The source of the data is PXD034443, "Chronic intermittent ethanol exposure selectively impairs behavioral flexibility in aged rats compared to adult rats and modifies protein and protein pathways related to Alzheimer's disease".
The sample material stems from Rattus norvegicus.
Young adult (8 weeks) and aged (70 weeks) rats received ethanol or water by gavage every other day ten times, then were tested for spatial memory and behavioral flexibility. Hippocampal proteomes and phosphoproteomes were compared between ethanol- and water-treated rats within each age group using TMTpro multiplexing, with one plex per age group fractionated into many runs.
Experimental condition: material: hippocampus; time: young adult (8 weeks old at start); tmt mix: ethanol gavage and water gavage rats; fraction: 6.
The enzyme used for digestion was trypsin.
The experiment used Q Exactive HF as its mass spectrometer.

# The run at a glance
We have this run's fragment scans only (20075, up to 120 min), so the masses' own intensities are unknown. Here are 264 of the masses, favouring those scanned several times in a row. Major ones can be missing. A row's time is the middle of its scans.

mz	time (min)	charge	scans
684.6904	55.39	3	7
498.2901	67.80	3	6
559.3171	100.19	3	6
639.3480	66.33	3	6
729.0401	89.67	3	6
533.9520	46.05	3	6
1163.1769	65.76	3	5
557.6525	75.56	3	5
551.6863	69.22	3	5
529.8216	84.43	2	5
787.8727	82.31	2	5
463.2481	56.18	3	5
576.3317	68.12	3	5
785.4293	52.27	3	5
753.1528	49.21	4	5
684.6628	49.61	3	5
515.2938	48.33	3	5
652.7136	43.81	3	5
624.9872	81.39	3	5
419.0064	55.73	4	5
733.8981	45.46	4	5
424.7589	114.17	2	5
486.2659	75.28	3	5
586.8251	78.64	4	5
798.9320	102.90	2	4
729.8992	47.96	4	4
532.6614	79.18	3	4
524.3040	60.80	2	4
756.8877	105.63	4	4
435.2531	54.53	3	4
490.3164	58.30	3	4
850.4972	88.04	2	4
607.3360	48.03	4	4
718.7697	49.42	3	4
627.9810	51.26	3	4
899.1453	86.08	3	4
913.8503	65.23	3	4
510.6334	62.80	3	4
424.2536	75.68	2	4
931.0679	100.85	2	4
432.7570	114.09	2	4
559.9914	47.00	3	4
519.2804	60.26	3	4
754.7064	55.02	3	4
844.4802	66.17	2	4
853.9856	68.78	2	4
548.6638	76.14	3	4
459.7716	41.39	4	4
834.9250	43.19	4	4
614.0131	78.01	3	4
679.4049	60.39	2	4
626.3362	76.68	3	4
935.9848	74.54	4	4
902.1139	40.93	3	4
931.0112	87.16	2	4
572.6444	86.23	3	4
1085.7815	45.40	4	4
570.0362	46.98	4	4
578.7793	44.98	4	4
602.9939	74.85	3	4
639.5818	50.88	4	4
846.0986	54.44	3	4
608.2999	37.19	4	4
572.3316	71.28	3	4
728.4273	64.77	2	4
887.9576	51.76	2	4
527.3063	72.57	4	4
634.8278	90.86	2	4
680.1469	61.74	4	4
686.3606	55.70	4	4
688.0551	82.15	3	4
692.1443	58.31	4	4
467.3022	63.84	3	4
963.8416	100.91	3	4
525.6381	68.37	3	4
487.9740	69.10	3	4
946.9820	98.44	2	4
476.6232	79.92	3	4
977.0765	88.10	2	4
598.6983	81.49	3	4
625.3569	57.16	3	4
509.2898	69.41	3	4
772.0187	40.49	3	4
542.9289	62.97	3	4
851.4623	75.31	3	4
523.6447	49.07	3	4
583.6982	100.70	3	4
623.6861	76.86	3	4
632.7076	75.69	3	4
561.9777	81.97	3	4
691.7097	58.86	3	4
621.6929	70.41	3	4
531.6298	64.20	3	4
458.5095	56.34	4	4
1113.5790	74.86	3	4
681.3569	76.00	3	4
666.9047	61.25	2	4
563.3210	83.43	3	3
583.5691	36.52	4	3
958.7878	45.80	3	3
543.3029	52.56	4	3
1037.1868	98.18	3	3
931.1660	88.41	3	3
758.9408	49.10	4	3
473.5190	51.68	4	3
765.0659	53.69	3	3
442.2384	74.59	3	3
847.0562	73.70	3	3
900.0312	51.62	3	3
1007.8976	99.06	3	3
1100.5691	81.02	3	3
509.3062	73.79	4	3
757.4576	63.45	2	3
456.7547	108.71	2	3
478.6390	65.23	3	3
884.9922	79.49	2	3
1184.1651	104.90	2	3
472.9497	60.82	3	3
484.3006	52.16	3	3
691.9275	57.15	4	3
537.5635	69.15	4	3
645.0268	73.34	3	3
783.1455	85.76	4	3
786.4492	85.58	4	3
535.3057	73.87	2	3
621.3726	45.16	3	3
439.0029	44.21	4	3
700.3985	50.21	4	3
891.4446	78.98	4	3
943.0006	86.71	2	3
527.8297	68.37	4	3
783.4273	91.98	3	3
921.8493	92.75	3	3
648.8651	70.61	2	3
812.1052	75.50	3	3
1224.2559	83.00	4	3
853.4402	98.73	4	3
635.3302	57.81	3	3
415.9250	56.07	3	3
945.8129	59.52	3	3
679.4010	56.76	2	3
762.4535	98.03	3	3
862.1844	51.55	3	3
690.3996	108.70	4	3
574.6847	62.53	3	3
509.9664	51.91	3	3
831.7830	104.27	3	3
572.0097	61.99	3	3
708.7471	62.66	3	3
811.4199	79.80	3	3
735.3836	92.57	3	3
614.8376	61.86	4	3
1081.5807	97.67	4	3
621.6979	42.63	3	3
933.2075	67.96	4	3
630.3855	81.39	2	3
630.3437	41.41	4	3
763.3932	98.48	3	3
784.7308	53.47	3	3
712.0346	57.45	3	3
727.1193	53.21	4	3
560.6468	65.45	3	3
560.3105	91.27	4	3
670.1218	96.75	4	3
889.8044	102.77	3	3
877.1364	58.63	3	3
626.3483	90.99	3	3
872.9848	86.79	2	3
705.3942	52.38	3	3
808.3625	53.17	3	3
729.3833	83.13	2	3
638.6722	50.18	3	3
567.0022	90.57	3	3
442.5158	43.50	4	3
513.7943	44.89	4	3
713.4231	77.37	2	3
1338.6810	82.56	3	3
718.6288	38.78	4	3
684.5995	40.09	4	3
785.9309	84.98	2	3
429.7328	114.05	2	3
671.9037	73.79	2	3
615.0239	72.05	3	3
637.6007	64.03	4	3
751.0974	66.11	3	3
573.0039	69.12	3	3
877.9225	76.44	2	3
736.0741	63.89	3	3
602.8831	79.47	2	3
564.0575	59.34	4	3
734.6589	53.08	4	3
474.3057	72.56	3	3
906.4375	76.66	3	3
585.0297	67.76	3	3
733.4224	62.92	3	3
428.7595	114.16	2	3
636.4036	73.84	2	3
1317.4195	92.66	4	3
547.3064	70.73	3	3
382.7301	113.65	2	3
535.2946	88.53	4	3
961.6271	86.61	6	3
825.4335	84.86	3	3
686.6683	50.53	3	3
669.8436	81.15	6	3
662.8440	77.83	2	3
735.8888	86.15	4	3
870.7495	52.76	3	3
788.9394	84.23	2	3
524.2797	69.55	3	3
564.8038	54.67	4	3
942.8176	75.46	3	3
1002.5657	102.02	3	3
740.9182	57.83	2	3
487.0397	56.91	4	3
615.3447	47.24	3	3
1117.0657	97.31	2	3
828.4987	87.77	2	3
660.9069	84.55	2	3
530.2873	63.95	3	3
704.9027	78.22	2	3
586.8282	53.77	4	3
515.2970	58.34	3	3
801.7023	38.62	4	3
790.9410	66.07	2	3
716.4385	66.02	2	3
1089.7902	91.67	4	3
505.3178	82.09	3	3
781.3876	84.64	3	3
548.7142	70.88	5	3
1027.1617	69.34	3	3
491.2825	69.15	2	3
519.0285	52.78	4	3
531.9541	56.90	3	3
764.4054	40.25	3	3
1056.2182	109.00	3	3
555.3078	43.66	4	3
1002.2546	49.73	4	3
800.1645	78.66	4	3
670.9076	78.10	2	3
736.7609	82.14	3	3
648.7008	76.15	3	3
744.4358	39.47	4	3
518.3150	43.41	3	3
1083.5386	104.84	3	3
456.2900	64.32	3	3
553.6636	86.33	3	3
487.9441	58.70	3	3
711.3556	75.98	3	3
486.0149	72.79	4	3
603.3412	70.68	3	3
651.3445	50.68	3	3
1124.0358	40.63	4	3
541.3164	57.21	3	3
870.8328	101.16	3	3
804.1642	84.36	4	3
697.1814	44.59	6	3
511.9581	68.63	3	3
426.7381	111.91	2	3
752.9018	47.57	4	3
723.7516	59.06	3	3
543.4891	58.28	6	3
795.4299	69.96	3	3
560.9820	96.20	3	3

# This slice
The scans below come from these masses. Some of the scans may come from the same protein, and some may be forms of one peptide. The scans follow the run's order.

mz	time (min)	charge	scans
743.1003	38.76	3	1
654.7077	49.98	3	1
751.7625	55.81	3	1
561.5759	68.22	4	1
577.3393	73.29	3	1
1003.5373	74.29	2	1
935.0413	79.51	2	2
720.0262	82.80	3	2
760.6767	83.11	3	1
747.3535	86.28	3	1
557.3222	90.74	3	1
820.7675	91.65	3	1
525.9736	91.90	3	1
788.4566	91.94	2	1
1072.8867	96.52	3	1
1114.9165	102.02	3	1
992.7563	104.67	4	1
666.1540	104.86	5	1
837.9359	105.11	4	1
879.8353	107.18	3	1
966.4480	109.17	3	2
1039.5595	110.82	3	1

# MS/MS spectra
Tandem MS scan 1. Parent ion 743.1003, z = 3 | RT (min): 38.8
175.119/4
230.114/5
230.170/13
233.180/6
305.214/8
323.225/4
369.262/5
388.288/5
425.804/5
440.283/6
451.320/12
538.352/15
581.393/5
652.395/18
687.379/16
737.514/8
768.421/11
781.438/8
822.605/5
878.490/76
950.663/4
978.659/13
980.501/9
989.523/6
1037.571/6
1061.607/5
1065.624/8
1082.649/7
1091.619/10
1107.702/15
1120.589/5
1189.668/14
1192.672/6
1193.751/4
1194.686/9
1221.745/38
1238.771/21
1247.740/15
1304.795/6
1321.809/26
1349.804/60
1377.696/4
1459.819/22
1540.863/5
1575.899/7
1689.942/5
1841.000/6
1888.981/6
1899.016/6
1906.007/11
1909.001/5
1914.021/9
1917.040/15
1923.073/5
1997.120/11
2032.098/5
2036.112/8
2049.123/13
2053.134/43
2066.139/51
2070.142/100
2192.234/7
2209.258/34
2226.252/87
Call: [TMTpro]-K[TMTpro]IQENQPENSK[TMTpro]
Certainty: 99%
Protein: Dystonin (Dst, A0A8I5ZQD4)
Explained peaks: 451.32 y1, 538.35 y2, 652.40 y3, 781.44 y4, 878.49 y5, 1120.59 y7, 1377.70 y9, 737.51 b1, 369.26 b1^2, 425.80 b2^2, 978.66 b3, 1107.70 b4, 1221.75 b5, 1349.80 b6, 1575.90 b8, 1689.94 b9, 989.52 y6-17, 822.61 a2, 950.66 a3, 1193.75 a5, 1321.81 a6, 305.21 cleaved tag

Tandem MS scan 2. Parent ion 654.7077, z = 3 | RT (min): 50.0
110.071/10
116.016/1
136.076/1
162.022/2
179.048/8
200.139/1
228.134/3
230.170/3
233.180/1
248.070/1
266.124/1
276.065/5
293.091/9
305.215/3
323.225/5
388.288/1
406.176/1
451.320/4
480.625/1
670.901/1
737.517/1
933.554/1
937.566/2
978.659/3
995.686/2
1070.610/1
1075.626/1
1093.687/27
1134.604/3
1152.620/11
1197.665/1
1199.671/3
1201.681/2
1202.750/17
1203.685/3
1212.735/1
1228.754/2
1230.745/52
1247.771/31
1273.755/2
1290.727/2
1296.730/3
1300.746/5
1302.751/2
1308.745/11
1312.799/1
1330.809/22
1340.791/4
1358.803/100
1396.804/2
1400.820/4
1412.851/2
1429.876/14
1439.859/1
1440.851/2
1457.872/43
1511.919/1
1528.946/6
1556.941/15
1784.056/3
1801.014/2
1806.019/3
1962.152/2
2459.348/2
Call: [TMTpro]-K[TMTpro]IQDHQVVINC[Carbamidomethyl]
Certainty: 99%
Protein: ENAH, actin regulator (Enah, A0A8I6GMP8)
Explained peaks: 179.05 y1, 293.09 y2, 406.18 y3, 737.52 b1, 978.66 b3, 1093.69 b4, 1230.75 b5, 1358.80 b6, 1457.87 b7, 1556.94 b8, 1784.06 b10, 276.07 y2-17, 1212.74 b5-18, 1340.79 b6-18, 670.90 b6-18^2, 1439.86 b7-18, 1440.85 b7-17, 1202.75 a5, 1330.81 a6, 1429.88 a7, 1528.95 a8, 200.14 internal QV-28, 228.13 internal QV, 266.12 internal HQ, 110.07 imm H, 305.22 cleaved tag

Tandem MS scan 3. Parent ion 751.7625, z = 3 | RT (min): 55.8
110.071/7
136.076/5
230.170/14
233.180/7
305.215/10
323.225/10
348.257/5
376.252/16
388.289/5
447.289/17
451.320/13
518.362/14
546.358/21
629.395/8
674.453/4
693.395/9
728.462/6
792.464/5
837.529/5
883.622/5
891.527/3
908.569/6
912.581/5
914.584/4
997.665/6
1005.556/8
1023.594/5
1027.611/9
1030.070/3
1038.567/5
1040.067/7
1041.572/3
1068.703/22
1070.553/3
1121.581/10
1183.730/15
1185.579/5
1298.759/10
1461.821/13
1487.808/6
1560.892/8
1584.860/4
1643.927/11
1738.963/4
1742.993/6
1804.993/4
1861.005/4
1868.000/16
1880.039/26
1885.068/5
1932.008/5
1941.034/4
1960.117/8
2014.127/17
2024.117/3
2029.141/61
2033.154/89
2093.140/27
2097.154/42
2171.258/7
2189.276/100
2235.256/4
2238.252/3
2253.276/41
Call: [TMTpro]-AAVM[Oxidation]VYDDANK[TMTpro]K[TMTpro]
Certainty: 99%
Protein: ENAH, actin regulator (Enah, A0A8I6GMP8)
Explained peaks: 451.32 y1, 883.62 y2, 997.67 y3, 1068.70 y4, 1183.73 y5, 1298.76 y6, 1461.82 y7, 1560.89 y8, 376.25 b1, 447.29 b2, 546.36 b3, 693.40 b4, 792.46 b5, 1070.55 b7, 1185.58 b8, 1643.93 y9-64, 1742.99 y10-64, 1861.01 y11-17, 629.40 b4-64, 728.46 b5-64, 891.53 b6-64, 1121.58 b8-64, 1738.96 b11-64, 348.26 a1, 518.36 a3, 2253.28 parent, 136.08 imm Y, 305.22 cleaved tag

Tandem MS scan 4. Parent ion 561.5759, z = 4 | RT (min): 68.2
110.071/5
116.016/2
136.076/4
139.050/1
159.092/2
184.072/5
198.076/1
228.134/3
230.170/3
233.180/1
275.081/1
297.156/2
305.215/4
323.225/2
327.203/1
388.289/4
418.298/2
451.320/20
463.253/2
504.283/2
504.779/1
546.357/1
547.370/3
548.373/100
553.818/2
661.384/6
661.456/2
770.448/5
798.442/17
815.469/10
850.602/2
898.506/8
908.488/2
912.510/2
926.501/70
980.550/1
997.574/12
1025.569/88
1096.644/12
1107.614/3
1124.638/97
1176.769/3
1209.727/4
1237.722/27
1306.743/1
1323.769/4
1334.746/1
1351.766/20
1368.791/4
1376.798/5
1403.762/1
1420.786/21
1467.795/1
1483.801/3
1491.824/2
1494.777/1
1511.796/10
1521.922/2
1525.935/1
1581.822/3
Call: [TMTpro]-IQDHQVVINC[Carbamidomethyl]AIPK[TMTpro]
Certainty: 99%
Protein: ENAH, actin regulator (Enah, A0A8I6GMP8)
Explained peaks: 451.32 y1, 548.37 y2, 661.46 y3, 418.30 b1, 546.36 b2, 661.38 b3, 798.44 b4, 926.50 b5, 1025.57 b6, 1124.64 b7, 1237.72 b8, 1351.77 b9, 1511.80 b10, 908.49 b5-18, 504.28 b6-18^2, 504.78 b6-17^2, 1107.61 b7-17, 553.82 b7-18^2, 1334.75 b9-17, 1494.78 b10-17, 770.45 a4, 898.51 a5, 997.57 a6, 1096.64 a7, 1209.73 a8, 1323.77 a9, 1483.80 a10, 228.13 internal QV, 275.08 internal NC[Carbamidomethyl], 327.20 internal QVV, 110.07 imm H, 305.22 cleaved tag

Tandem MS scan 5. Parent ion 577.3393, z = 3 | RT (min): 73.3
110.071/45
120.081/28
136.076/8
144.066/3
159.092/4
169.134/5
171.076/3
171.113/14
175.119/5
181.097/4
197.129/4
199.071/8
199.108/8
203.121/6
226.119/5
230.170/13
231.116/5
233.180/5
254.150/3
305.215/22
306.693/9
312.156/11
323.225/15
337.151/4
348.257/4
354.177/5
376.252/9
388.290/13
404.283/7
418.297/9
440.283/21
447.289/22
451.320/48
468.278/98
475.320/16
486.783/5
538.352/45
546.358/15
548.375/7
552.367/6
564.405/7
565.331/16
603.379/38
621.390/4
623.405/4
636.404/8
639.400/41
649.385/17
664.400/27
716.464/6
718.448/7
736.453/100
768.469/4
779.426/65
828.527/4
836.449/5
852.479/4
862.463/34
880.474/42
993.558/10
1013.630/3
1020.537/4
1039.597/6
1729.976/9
Call: [TMTpro]-YPVDTLPTSK[TMTpro] with an M+1 precursor
Certainty: 99%
Protein: Lysocardiolipin acyltransferase 1 (Lclat1, A0ABK0LNG8)
Explained peaks: 451.32 y1, 538.35 y2, 639.40 y3, 736.45 y4, 468.28 b1, 565.33 b2, 664.40 b3, 779.43 b4, 880.47 b5, 993.56 b6, 621.39 y3-18, 718.45 y4-18, 862.46 b5-18, 440.28 a1, 636.40 a3, 852.48 a5, 169.13 internal PV-28, 171.11 internal PT-28, 181.10 internal PT-18, 197.13 internal PV, 199.11 internal PT, 312.16 internal PVD, 136.08 imm Y, 305.22 cleaved tag

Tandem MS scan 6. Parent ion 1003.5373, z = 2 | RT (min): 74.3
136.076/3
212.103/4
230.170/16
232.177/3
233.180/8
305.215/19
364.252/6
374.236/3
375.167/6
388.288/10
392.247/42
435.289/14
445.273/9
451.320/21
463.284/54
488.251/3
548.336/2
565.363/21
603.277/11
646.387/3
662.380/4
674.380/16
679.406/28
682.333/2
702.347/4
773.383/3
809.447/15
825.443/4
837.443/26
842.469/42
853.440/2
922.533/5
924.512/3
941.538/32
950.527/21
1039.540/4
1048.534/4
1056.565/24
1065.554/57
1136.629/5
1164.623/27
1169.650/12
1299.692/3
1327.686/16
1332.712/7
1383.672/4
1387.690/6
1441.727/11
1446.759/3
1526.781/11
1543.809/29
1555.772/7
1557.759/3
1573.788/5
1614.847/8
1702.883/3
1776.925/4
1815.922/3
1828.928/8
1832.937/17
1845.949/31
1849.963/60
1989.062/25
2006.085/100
Call: [TMTpro]-SAPNYLDVYNNK[TMTpro]
Certainty: 90%
Protein: Protein phosphatase 3 catalytic subunit alpha (Ppp3ca, P63329) (or a close relative)
Explained peaks: 451.32 y1, 565.36 y2, 679.41 y3, 842.47 y4, 941.54 y5, 1056.57 y6, 1169.65 y7, 1332.71 y8, 1446.76 y9, 1543.81 y10, 1614.85 y11, 392.25 b1, 463.28 b2, 674.38 b4, 837.44 b5, 950.53 b6, 1065.55 b7, 1164.62 b8, 1327.69 b9, 1441.73 b10, 1555.77 b11, 548.34 y2-17, 662.38 y3-17, 825.44 y4-17, 924.51 y5-17, 1039.54 y6-17, 1526.78 y10-17, 445.27 b2-18, 1048.53 b7-17, 364.25 a1, 435.29 a2, 646.39 a4, 809.45 a5, 922.53 a6, 1136.63 a8, 1299.69 a9, 2006.09 parent, 212.10 internal PN, 375.17 internal PNY, 488.25 internal PNYL, 603.28 internal PNYLD, 702.35 internal PNYLDV, 136.08 imm Y, 305.22 cleaved tag

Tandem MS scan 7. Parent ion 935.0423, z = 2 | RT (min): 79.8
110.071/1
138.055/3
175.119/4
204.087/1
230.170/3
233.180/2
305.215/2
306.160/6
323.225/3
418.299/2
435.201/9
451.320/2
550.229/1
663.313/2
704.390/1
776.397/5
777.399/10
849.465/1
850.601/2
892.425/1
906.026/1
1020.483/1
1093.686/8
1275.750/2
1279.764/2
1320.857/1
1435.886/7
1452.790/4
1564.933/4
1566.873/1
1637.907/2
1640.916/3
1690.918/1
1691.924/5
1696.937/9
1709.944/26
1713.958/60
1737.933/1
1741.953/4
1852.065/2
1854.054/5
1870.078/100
Call: [TMTpro]-LK[TMTpro]QDILDEMR
Certainty: 90%
Protein: ENAH, actin regulator (Enah, A0A8I6GMP8)
Explained peaks: 175.12 y1, 306.16 y2, 435.20 y3, 550.23 y4, 663.31 y5, 776.40 y6, 418.30 b1, 850.60 b2, 1093.69 b4, 305.22 cleaved tag

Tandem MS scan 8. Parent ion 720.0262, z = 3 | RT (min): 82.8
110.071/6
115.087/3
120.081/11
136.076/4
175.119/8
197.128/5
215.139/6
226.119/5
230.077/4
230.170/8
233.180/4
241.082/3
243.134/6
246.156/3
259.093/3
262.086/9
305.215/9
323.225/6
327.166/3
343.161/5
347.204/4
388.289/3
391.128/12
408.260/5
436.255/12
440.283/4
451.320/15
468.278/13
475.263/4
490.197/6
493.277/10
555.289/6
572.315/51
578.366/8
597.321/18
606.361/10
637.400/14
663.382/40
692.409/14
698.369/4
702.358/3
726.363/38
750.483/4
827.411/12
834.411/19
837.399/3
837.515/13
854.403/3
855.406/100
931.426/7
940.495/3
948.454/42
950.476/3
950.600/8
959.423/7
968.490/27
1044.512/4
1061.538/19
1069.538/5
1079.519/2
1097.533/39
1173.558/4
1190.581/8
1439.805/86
Call: [TMTpro]-YEEELEINDFPQTAR
Certainty: 99%
Protein: Probable ATP-dependent RNA helicase DDX46 (Ddx46, Q62780)
Explained peaks: 175.12 y1, 246.16 y2, 347.20 y3, 475.26 y4, 572.32 y5, 834.41 y7, 948.45 y8, 1061.54 y9, 1190.58 y10, 468.28 b1, 597.32 b2, 726.36 b3, 855.41 b4, 968.49 b5, 1097.53 b6, 555.29 y5-17, 702.36 y6-17, 931.43 y8-17, 1044.51 y9-17, 1173.56 y10-17, 837.40 b4-18, 950.48 b5-18, 1079.52 b6-18, 440.28 a1, 698.37 a3, 827.41 a4, 940.50 a5, 1069.54 a6, 215.14 internal EL-28, 226.12 internal PQ, 230.08 internal ND, 241.08 internal EE-18, 243.13 internal EL, 259.09 internal EE, 327.17 internal PQT, 343.16 internal IND, 120.08 imm F, 136.08 imm Y, 305.22 cleaved tag

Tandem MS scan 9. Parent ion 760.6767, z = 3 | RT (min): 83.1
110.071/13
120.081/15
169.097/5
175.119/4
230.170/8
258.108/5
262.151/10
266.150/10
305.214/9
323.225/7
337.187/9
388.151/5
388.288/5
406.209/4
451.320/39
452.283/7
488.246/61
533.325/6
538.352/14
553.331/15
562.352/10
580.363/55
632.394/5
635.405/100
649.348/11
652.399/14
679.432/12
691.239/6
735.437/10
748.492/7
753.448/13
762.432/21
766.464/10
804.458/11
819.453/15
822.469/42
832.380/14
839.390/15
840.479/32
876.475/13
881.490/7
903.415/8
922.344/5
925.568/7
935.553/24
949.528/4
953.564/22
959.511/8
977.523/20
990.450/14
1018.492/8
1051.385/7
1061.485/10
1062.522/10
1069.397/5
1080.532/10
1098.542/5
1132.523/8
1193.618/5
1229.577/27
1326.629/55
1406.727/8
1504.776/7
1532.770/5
Call: QEFMDGMTELGC[Carbamidomethyl]DSVEK[TMTpro]
Certainty: 99%
Protein: DCN1-like protein (Dcun1d1, A0A8I5ZYZ4)
Explained peaks: 451.32 y1, 580.36 y2, 679.43 y3, 766.46 y4, 881.49 y5, 1098.54 y7, 258.11 b2, 1069.40 b9, 562.35 y2-18, 1080.53 y7-18, 1193.62 y8-18, 388.15 b3-17, 691.24 b6-17, 922.34 b8-18, 1051.39 b9-18, 120.08 imm F, 305.21 cleaved tag

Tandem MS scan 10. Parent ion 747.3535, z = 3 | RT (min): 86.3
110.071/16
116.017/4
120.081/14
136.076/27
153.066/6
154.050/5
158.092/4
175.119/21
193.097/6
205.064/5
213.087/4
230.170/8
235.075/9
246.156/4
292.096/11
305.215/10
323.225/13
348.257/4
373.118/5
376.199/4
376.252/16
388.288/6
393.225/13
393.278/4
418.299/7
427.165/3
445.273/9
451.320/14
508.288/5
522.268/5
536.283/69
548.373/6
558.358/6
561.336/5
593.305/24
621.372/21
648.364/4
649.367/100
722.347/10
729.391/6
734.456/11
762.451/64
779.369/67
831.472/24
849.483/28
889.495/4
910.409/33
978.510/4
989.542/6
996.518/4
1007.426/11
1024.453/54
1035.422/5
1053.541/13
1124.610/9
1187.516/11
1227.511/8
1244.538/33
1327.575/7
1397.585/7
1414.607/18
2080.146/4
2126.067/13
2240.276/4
Call: [TMTpro]-AC[Carbamidomethyl]LISM[Oxidation]GYNMGEAEFAR
Certainty: 99%
Protein: Actinin, alpha 1 (Actn1, Q6T487)
Explained peaks: 175.12 y1, 246.16 y2, 393.23 y3, 522.27 y4, 593.31 y5, 722.35 y6, 779.37 y7, 910.41 y8, 1024.45 y9, 1187.52 y10, 1244.54 y11, 376.25 b1, 536.28 b2, 649.37 b3, 762.45 b4, 849.48 b5, 996.52 b6, 1053.54 b7, 158.09 y1-17, 376.20 y3-17, 1007.43 y9-17, 1227.51 y11-17, 1327.58 y12-64, 1414.61 y13-64, 831.47 b5-18, 978.51 b6-18, 989.54 b7-64, 348.26 a1, 508.29 a2, 621.37 a3, 734.46 a4, 205.06 internal M[Oxidation]G, 235.08 internal SM[Oxidation], 292.10 internal SM[Oxidation]G, 120.08 imm F, 136.08 imm Y, 305.22 cleaved tag

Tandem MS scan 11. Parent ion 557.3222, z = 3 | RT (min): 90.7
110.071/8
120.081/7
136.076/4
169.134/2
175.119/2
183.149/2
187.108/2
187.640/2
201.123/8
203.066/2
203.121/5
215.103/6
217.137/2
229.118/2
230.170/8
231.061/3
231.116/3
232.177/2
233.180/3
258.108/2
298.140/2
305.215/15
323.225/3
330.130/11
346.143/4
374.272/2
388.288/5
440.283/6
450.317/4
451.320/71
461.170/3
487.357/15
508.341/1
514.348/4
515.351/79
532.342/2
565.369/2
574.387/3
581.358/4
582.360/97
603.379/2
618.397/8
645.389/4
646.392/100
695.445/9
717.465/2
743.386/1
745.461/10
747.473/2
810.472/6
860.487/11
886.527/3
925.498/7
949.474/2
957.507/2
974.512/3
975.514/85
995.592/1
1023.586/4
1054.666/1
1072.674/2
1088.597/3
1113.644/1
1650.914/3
Call: [TMTpro]-PIMVDDIMK[TMTpro]
Certainty: 99%
Protein: Similar to human chromosome 19 open reading frame 12 (C1h19orf12, D3ZWS2)
Explained peaks: 451.32 y1, 582.36 y2, 695.45 y3, 810.47 y4, 925.50 y5, 515.35 b2, 646.39 b3, 745.46 b4, 860.49 b5, 975.51 b6, 1088.60 b7, 957.51 b6-18, 374.27 a1, 487.36 a2, 618.40 a3, 717.47 a4, 187.11 internal VD-28, 201.12 internal DI-28, 203.07 internal DD-28, 203.12 internal MV-28, 215.10 internal VD, 229.12 internal DI, 231.06 internal DD, 231.12 internal MV, 330.13 internal VDD, 346.14 internal MVD, 461.17 internal MVDD, 305.22 cleaved tag

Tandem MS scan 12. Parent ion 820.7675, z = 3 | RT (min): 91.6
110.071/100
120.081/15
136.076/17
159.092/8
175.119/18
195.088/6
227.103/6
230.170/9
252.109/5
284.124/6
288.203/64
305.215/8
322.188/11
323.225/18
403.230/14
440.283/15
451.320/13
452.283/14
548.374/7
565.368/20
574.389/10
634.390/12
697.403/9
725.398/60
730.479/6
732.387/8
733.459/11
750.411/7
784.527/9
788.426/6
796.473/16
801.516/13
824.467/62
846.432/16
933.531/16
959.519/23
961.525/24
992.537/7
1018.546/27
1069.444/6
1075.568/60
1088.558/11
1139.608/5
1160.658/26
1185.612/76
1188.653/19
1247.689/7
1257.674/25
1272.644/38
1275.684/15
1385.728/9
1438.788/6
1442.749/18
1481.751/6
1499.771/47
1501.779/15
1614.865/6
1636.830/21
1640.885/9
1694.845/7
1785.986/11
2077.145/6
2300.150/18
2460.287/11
Call: [TMTpro]-FLC[Carbamidomethyl]VHGGLSPEINTLDDIR
Certainty: 99%
Protein: Protein phosphatase 3 catalytic subunit alpha (Ppp3ca, P63329)
Explained peaks: 175.12 y1, 288.20 y2, 403.23 y3, 732.39 y6, 846.43 y7, 959.52 y8, 1088.56 y9, 1185.61 y10, 1272.64 y11, 1385.73 y12, 1442.75 y13, 1499.77 y14, 1636.83 y15, 452.28 b1, 565.37 b2, 725.40 b3, 824.47 b4, 961.53 b5, 1018.55 b6, 1075.57 b7, 1188.65 b8, 1275.68 b9, 1501.78 b11, 1614.87 b12, 1481.75 y14-18, 1257.67 b9-18, 697.40 a3, 796.47 a4, 933.53 a5, 1160.66 a8, 1247.69 a9, 2460.29 parent, 195.09 internal HG, 227.10 internal PE, 252.11 internal HGG, 110.07 imm H, 120.08 imm F, 305.22 cleaved tag

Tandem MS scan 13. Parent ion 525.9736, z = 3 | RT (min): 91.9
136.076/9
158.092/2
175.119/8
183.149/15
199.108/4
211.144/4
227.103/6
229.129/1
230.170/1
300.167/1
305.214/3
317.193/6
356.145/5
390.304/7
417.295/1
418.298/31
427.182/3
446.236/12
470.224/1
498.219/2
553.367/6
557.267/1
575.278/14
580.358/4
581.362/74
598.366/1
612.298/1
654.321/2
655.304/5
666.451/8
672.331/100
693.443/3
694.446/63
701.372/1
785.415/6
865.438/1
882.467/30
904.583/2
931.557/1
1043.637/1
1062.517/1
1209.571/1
Call: [TMTpro]-IYIPLPEEAAR
Certainty: 99%
Protein: Vacuolar protein sorting-associated protein 4A (Vps4a, Q793F9)
Explained peaks: 175.12 y1, 317.19 y3, 446.24 y4, 575.28 y5, 672.33 y6, 785.42 y7, 882.47 y8, 418.30 b1, 581.36 b2, 694.45 b3, 904.58 b5, 158.09 y1-17, 229.13 y2-17, 300.17 y3-17, 557.27 y5-18, 654.32 y6-18, 655.30 y6-17, 865.44 y8-17, 390.30 a1, 553.37 a2, 666.45 a3, 183.15 internal IP-28, 199.11 internal PE-28, 211.14 internal IP, 227.10 internal PE, 356.15 internal PEE, 427.18 internal PEEA, 498.22 internal PEEAA, 136.08 imm Y, 305.21 cleaved tag

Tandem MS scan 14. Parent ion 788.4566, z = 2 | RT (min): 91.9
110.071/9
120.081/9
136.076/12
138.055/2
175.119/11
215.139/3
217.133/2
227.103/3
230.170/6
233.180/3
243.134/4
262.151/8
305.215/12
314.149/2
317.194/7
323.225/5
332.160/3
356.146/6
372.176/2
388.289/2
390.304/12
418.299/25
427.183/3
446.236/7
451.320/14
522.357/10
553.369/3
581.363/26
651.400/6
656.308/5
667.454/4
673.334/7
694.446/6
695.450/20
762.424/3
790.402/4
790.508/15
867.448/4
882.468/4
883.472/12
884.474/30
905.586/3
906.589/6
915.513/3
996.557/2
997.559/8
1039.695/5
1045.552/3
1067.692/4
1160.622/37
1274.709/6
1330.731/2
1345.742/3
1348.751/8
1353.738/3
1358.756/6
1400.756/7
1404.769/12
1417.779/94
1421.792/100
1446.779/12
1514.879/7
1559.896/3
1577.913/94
Same neutral mass as scan 13, in a different charge state and at about the same time. Recurring here: that scan's b1, b2, b3, y1, y3, y4 and y8.
Call: [TMTpro]-IYIPLPEEAAR
Certainty: 99%
Protein: Vacuolar protein sorting-associated protein 4A (Vps4a, Q793F9)
Explained peaks: 175.12 y1, 317.19 y3, 446.24 y4, 882.47 y8, 418.30 b1, 581.36 b2, 694.45 b3, 390.30 a1, 553.37 a2, 136.08 imm Y, 305.22 cleaved tag

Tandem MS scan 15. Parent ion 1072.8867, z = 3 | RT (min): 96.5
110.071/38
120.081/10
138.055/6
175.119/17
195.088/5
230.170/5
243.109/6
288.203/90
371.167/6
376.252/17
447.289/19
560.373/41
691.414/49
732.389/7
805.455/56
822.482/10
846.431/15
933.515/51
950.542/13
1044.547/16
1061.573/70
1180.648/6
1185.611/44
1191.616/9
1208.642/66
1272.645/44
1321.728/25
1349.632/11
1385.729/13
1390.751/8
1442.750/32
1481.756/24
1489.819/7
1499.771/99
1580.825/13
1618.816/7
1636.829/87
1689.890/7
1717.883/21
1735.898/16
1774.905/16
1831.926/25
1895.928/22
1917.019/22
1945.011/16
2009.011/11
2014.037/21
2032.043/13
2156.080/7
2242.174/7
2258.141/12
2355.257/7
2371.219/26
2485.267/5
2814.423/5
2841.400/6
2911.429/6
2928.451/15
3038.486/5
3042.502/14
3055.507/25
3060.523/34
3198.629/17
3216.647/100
Against scan 12, this peptide measures about 756.36 Da heavier. Recurring here: that scan's y6, y7, y10, y11, y12, y13, y14 and y15. Moved by the same mass: scan 12's b1 to 1208.64 (b8 here), b2 to 1321.73 (b9 here), b3 to 1481.76 (b10 here), b4 to 1580.83 (b11 here), b5 to 1717.88 (b12 here).
Call: [TMTpro]-AALMNQQFLC[Carbamidomethyl]VHGGLSPEINTLDDIR
Certainty: 99%
Protein: Protein phosphatase 3 catalytic subunit alpha (Ppp3ca, P63329)
Explained peaks: 175.12 y1, 288.20 y2, 732.39 y6, 846.43 y7, 1185.61 y10, 1272.65 y11, 1385.73 y12, 1442.75 y13, 1499.77 y14, 1636.83 y15, 1735.90 y16, 1895.93 y17, 2009.01 y18, 2156.08 y19, 2841.40 y25, 376.25 b1, 447.29 b2, 560.37 b3, 691.41 b4, 805.46 b5, 933.52 b6, 1061.57 b7, 1208.64 b8, 1321.73 b9, 1481.76 b10, 1580.83 b11, 1717.88 b12, 1774.91 b13, 1831.93 b14, 1945.01 b15, 2032.04 b16, 2258.14 b18, 2371.22 b19, 2485.27 b20, 2814.42 b23, 1618.82 y15-18, 1044.55 b7-17, 1191.62 b8-17, 2014.04 b16-18, 2911.43 b24-18, 1180.65 a8, 1689.89 a12, 1917.02 a15, 3216.65 parent, 195.09 internal HG, 243.11 internal NQ, 371.17 internal NQQ, 110.07 imm H, 120.08 imm F

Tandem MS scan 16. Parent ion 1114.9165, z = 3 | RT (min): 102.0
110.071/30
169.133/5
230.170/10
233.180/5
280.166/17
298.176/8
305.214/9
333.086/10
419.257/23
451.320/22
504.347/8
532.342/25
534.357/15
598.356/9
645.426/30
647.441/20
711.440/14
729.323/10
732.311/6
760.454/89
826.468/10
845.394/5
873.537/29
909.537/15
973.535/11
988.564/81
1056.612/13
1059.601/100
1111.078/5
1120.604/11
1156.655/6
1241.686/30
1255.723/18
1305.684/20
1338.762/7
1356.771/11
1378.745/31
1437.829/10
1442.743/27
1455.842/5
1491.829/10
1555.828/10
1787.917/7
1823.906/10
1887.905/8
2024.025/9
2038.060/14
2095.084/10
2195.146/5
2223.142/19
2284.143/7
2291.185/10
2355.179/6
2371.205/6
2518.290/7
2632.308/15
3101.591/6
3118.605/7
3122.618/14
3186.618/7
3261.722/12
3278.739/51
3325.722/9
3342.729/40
Call: [TMTpro]-NLLDIDAPVTVC[Carbamidomethyl]GDIHGQFFDLM[Oxidation]K[TMTpro]
Certainty: 99%
Protein: Protein phosphatase 3 catalytic subunit alpha (Ppp3ca, P63329)
Explained peaks: 451.32 y1, 598.36 y2, 711.44 y3, 826.47 y4, 973.54 y5, 1120.60 y6, 1305.68 y8, 1442.74 y9, 1555.83 y10, 1887.91 y13, 2284.14 y17, 2355.18 y18, 419.26 b1, 532.34 b2, 645.43 b3, 760.45 b4, 873.54 b5, 988.56 b6, 1059.60 b7, 1156.66 b8, 1255.72 b9, 1356.77 b10, 1455.84 b11, 1787.92 b14, 2038.06 b16, 2095.08 b17, 2223.14 b18, 2632.31 b21, 534.36 y2-64, 647.44 y3-64, 909.54 y5-64, 1056.61 y6-64, 1241.69 y8-64, 1378.75 y9-64, 1491.83 y10-64, 1823.91 y13-64, 2024.03 y15-64, 2291.19 y18-64, 1338.76 b10-18, 1437.83 b11-18, 504.35 a2, 2195.15 a18, 3342.73 parent, 280.17 internal PVT-18, 298.18 internal PVT, 333.09 internal C[Carbamidomethyl]GD, 110.07 imm H, 305.21 cleaved tag

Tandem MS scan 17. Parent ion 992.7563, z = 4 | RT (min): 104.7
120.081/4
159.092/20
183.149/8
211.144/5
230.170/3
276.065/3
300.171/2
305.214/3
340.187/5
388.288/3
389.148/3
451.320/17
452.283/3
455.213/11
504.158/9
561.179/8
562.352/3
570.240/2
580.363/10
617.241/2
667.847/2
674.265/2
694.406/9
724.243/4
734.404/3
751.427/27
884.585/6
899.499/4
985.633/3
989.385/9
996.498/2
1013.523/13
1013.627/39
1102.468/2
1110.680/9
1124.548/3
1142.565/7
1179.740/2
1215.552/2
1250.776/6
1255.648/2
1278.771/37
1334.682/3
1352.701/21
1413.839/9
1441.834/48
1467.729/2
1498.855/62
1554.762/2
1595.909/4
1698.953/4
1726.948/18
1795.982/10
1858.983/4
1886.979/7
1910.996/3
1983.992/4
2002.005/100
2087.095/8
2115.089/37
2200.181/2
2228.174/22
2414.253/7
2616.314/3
Call: [TMTpro]-FK[TMTpro]EPPAYGPMC[Carbamidomethyl]DILWSDPLEDFGNEK[TMTpro]
Certainty: 99%
Protein: Protein phosphatase 3 catalytic subunit alpha (Ppp3ca, P63329)
Explained peaks: 451.32 y1, 580.36 y2, 694.41 y3, 751.43 y4, 1013.52 y6, 1142.57 y7, 1255.65 y8, 1352.70 y9, 1467.73 y10, 1554.76 y11, 452.28 b1, 884.59 b2, 1013.63 b3, 1110.68 b4, 1278.77 b6, 1441.83 b7, 1498.86 b8, 1595.91 b9, 1726.95 b10, 1886.98 b11, 2002.01 b12, 2115.09 b13, 2228.17 b14, 2414.25 b15, 2616.31 b17, 562.35 y2-18, 734.40 y4-17, 996.50 y6-17, 1124.55 y7-18, 1334.68 y9-18, 667.85 y9-18^2, 1983.99 b12-18, 985.63 a3, 1250.78 a6, 1413.84 a7, 1698.95 a10, 1858.98 a11, 2087.10 a13, 2200.18 a14, 183.15 internal PL-28, 211.14 internal PL, 276.07 internal C[Carbamidomethyl]D, 300.17 internal LW, 340.19 internal PLE, 389.15 internal C[Carbamidomethyl]DI, 455.21 internal DPLE, 504.16 internal PMC[Carbamidomethyl]D, 617.24 internal PMC[Carbamidomethyl]DI, 120.08 imm F, 159.09 imm W, 305.21 cleaved tag

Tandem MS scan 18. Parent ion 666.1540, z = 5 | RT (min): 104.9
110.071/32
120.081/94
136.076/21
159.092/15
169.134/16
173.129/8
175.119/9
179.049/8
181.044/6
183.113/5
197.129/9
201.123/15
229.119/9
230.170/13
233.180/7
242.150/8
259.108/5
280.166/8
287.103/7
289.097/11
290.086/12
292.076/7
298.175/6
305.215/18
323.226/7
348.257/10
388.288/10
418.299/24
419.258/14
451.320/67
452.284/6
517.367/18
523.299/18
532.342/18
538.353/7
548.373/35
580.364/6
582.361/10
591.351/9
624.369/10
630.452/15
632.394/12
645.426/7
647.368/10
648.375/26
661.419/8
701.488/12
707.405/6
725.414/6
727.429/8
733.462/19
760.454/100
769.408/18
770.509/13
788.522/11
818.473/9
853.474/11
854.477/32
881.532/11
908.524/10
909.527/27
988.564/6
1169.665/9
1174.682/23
Relative to scan 16, this peptide measures about 15.99 Da lighter. Shared peaks include that scan's b1, b2, b3, b4, b6 and y1. Moved by the same mass: scan 16's y2 to 582.36.
Call: [TMTpro]-NLLDIDAPVTVC[Carbamidomethyl]GDIHGQFFDLMK[TMTpro]
Certainty: 90%
Protein: Protein phosphatase 3 catalytic subunit alpha (Ppp3ca, P63329)
Explained peaks: 451.32 y1, 582.36 y2, 419.26 b1, 532.34 b2, 645.43 b3, 760.45 b4, 988.56 b6, 280.17 internal PVT-18, 298.18 internal PVT, 110.07 imm H, 120.08 imm F, 305.22 cleaved tag

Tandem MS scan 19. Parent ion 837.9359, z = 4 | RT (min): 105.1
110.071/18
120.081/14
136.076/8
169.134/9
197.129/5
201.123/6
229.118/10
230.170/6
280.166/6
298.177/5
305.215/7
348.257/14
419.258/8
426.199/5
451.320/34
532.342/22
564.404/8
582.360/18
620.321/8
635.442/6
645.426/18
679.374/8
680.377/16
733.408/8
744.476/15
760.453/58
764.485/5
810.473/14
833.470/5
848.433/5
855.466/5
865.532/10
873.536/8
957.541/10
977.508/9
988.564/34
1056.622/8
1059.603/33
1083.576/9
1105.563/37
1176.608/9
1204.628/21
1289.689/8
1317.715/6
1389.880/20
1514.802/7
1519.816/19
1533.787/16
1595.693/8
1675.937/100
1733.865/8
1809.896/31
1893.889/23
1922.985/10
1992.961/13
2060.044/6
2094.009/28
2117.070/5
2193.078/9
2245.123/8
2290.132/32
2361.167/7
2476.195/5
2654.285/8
Against scan 18, the neutral mass is about 21.98 Da heavier. Recurring here: that scan's b1, b2, b3, b4, b6, y1 and y2.
Call: [TMTpro]-NLLDIDAPVTVC[Carbamidomethyl]GDIHGQFFDLMK[TMTpro] plus a sodium ion in place of a proton (+21.982 Da), site not determined
Certainty: 90%
Protein: Protein phosphatase 3 catalytic subunit alpha (Ppp3ca, P63329)
Explained peaks: 451.32 y1, 582.36 y2, 810.47 y4, 957.54 y5, 1289.69 y8, 1733.87 y12, 1893.89 y13, 1992.96 y14, 2094.01 y15, 2193.08 y16, 2290.13 y17, 2361.17 y18, 2476.20 y19, 419.26 b1, 532.34 b2, 645.43 b3, 760.45 b4, 873.54 b5, 988.56 b6, 1059.60 b7, 1809.90 b14, 1922.99 b15, 2060.04 b16, 2117.07 b17, 2245.12 b18, 2654.29 b21, 169.13 internal PV-28, 197.13 internal PV, 201.12 internal VT, 229.12 internal LD, 280.17 internal PVT-18, 298.18 internal PVT, 110.07 imm H, 120.08 imm F, 305.22 cleaved tag

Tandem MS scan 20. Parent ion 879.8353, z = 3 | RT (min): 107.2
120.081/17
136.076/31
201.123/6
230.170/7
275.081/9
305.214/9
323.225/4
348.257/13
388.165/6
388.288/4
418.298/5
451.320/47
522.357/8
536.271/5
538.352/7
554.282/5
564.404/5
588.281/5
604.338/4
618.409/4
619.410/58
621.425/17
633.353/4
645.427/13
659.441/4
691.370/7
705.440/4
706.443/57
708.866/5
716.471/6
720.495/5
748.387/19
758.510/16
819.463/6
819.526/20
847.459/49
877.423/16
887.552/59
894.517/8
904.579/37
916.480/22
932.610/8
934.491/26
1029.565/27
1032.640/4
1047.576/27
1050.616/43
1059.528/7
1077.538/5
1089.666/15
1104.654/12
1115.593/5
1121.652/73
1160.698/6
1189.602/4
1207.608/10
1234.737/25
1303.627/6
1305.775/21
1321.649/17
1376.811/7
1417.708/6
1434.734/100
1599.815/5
Call: [TMTpro]-ANNSGVSLC[Carbamidomethyl]NLLSALISPAK[TMTpro]
Certainty: 99%
Protein: Dystonin (Dst, A0A8I5ZQD4)
Explained peaks: 451.32 y1, 522.36 y2, 619.41 y3, 706.44 y4, 819.53 y5, 932.61 y6, 604.34 b3, 691.37 b4, 748.39 b5, 847.46 b6, 934.49 b7, 1047.58 b8, 1207.61 b9, 1321.65 b10, 1434.73 b11, 916.48 b7-18, 1029.57 b8-18, 1189.60 b9-18, 1303.63 b10-18, 1417.71 b11-17, 348.26 a1, 819.46 a6, 201.12 internal SL, 275.08 internal C[Carbamidomethyl]N, 388.17 internal LC[Carbamidomethyl]N, 305.21 cleaved tag

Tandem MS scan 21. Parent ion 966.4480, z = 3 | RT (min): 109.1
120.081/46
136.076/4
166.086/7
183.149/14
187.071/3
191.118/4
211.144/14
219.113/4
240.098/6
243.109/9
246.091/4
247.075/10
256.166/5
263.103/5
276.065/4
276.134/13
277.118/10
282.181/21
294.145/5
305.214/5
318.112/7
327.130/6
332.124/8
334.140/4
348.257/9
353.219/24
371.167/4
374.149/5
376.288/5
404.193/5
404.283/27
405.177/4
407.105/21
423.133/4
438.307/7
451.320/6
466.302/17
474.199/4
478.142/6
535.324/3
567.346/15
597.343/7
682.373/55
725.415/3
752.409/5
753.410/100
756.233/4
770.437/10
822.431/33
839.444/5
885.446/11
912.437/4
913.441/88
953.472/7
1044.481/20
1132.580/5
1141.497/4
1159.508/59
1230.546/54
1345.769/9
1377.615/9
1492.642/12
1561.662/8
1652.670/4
Call: [TMTpro]-VYDAC[Carbamidomethyl]MDAFDC[Carbamidomethyl]LPLAALMNQQF
Certainty: 99%
Protein: Protein phosphatase 3 catalytic subunit alpha (Ppp3ca, P63329)
Explained peaks: 166.09 y1, 294.15 y2, 1132.58 y10, 404.28 b1, 567.35 b2, 682.37 b3, 753.41 b4, 913.44 b5, 1044.48 b6, 1159.51 b7, 1230.55 b8, 1377.62 b9, 1492.64 b10, 1652.67 b11, 276.13 y2-18, 277.12 y2-17, 404.19 y3-18, 405.18 y3-17, 1141.50 b7-18, 376.29 a1, 725.42 a4, 885.45 a5, 183.15 internal LP-28, 187.07 internal DA, 191.12 internal AF-28, 211.14 internal LP, 219.11 internal AF, 243.11 internal NQ, 246.09 internal MN, 247.08 internal MD, 256.17 internal LAA, 263.10 internal FD, 276.07 internal DC[Carbamidomethyl], 282.18 internal PLA, 318.11 internal MDA, 334.14 internal DAF, 353.22 internal PLAA, 371.17 internal NQQ, 374.15 internal MNQ, 407.11 internal C[Carbamidomethyl]MD, 423.13 internal FDC[Carbamidomethyl], 466.30 internal PLAAL, 478.14 internal DAC[Carbamidomethyl]M, 597.34 internal PLAALM, 120.08 imm F, 136.08 imm Y, 305.21 cleaved tag

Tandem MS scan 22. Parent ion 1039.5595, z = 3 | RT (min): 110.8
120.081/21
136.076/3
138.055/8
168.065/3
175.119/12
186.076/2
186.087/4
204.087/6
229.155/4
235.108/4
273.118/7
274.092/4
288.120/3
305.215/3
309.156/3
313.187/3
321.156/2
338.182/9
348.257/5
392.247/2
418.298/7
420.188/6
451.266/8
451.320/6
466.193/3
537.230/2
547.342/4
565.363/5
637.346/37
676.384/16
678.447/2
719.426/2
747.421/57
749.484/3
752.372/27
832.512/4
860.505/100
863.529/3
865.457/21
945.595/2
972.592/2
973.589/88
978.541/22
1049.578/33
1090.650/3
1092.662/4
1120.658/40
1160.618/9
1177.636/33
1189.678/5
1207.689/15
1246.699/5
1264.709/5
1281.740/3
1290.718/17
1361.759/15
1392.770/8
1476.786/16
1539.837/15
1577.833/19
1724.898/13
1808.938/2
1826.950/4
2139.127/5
Call: [TMTpro]-LEEALLFSGQFTDALQALIDWLYR
Certainty: 99%
Protein: Dystonin (Dst, A0A8I5ZQD4)
Explained peaks: 175.12 y1, 338.18 y2, 451.27 y3, 637.35 y4, 752.37 y5, 865.46 y6, 978.54 y7, 1049.58 y8, 1177.64 y9, 1290.72 y10, 1361.76 y11, 1476.79 y12, 1577.83 y13, 1724.90 y14, 418.30 b1, 547.34 b2, 676.38 b3, 747.42 b4, 860.51 b5, 973.59 b6, 1120.66 b7, 1207.69 b8, 1264.71 b9, 1392.77 b10, 1539.84 b11, 1826.95 b14, 2139.13 b17, 321.16 y2-17, 1160.62 y9-17, 1189.68 b8-18, 1246.70 b9-18, 1808.94 b14-18, 719.43 a4, 832.51 a5, 945.60 a6, 1092.66 a7, 186.09 internal GQ, 235.11 internal FS, 273.12 internal SGQ, 288.12 internal TDA, 313.19 internal ALQ, 420.19 internal FSGQ, 120.08 imm F, 136.08 imm Y, 305.22 cleaved tag

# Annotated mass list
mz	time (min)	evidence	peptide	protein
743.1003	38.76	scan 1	[TMTpro]-K[TMTpro]IQENQPENSK[TMTpro]	Dst
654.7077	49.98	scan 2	[TMTpro]-K[TMTpro]IQDHQVVINC[Carbamidomethyl]	Enah
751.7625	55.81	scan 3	[TMTpro]-AAVM[Oxidation]VYDDANK[TMTpro]K[TMTpro]	Enah
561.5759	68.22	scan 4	[TMTpro]-IQDHQVVINC[Carbamidomethyl]AIPK[TMTpro]	Enah
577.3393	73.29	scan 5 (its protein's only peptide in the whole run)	[TMTpro]-YPVDTLPTSK[TMTpro] with an M+1 precursor	Lclat1 (rests on one peptide)
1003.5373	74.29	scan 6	[TMTpro]-SAPNYLDVYNNK[TMTpro]	Ppp3ca (or a close relative)
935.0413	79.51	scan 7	[TMTpro]-LK[TMTpro]QDILDEMR	Enah
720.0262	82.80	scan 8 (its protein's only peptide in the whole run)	[TMTpro]-YEEELEINDFPQTAR	Ddx46 (rests on one peptide)
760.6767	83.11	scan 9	QEFMDGMTELGC[Carbamidomethyl]DSVEK[TMTpro]	Dcun1d1
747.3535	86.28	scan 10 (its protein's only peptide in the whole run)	[TMTpro]-AC[Carbamidomethyl]LISM[Oxidation]GYNMGEAEFAR	Actn1 (rests on one peptide)
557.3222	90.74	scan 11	[TMTpro]-PIMVDDIMK[TMTpro]	C1h19orf12
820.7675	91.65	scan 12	[TMTpro]-FLC[Carbamidomethyl]VHGGLSPEINTLDDIR	Ppp3ca
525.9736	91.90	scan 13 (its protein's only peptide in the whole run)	[TMTpro]-IYIPLPEEAAR	Vps4a (rests on one peptide)
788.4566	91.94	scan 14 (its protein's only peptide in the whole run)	[TMTpro]-IYIPLPEEAAR	Vps4a (rests on one peptide)
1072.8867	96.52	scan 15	[TMTpro]-AALMNQQFLC[Carbamidomethyl]VHGGLSPEINTLDDIR	Ppp3ca
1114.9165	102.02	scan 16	[TMTpro]-NLLDIDAPVTVC[Carbamidomethyl]GDIHGQFFDLM[Oxidation]K[TMTpro]	Ppp3ca
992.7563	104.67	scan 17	[TMTpro]-FK[TMTpro]EPPAYGPMC[Carbamidomethyl]DILWSDPLEDFGNEK[TMTpro]	Ppp3ca
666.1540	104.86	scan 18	[TMTpro]-NLLDIDAPVTVC[Carbamidomethyl]GDIHGQFFDLMK[TMTpro]	Ppp3ca
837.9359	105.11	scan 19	[TMTpro]-NLLDIDAPVTVC[Carbamidomethyl]GDIHGQFFDLMK[TMTpro], carrying a sodium ion in place of a proton (+21.982 Da) at an undetermined site	Ppp3ca
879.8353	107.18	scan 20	[TMTpro]-ANNSGVSLC[Carbamidomethyl]NLLSALISPAK[TMTpro]	Dst
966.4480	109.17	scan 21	[TMTpro]-VYDAC[Carbamidomethyl]MDAFDC[Carbamidomethyl]LPLAALMNQQF	Ppp3ca
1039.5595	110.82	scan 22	[TMTpro]-LEEALLFSGQFTDALQALIDWLYR	Dst

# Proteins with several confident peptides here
- Scans 1, 20 and 22: 3 peptides of Dystonin (Dst, A0A8I5ZQD4). These scans cover residues 1492-1502, 4524-4543 and 6902-6925 of its 7701 residues.
- Scans 2, 3, 4 and 7: 4 peptides of ENAH, actin regulator (Enah, A0A8I6GMP8). These scans cover residues 11-22, 52-66 and 774-783 of its 807 residues.
- Scans 6, 12, 15, 16, 17, 18, 19 and 21: 6 peptides of Protein phosphatase 3 catalytic subunit alpha (Ppp3ca, P63329). These scans cover residues 77-100, 174-213, 218-243 and 307-318 of its 521 residues. 1 of the peptides could also come from a close relative.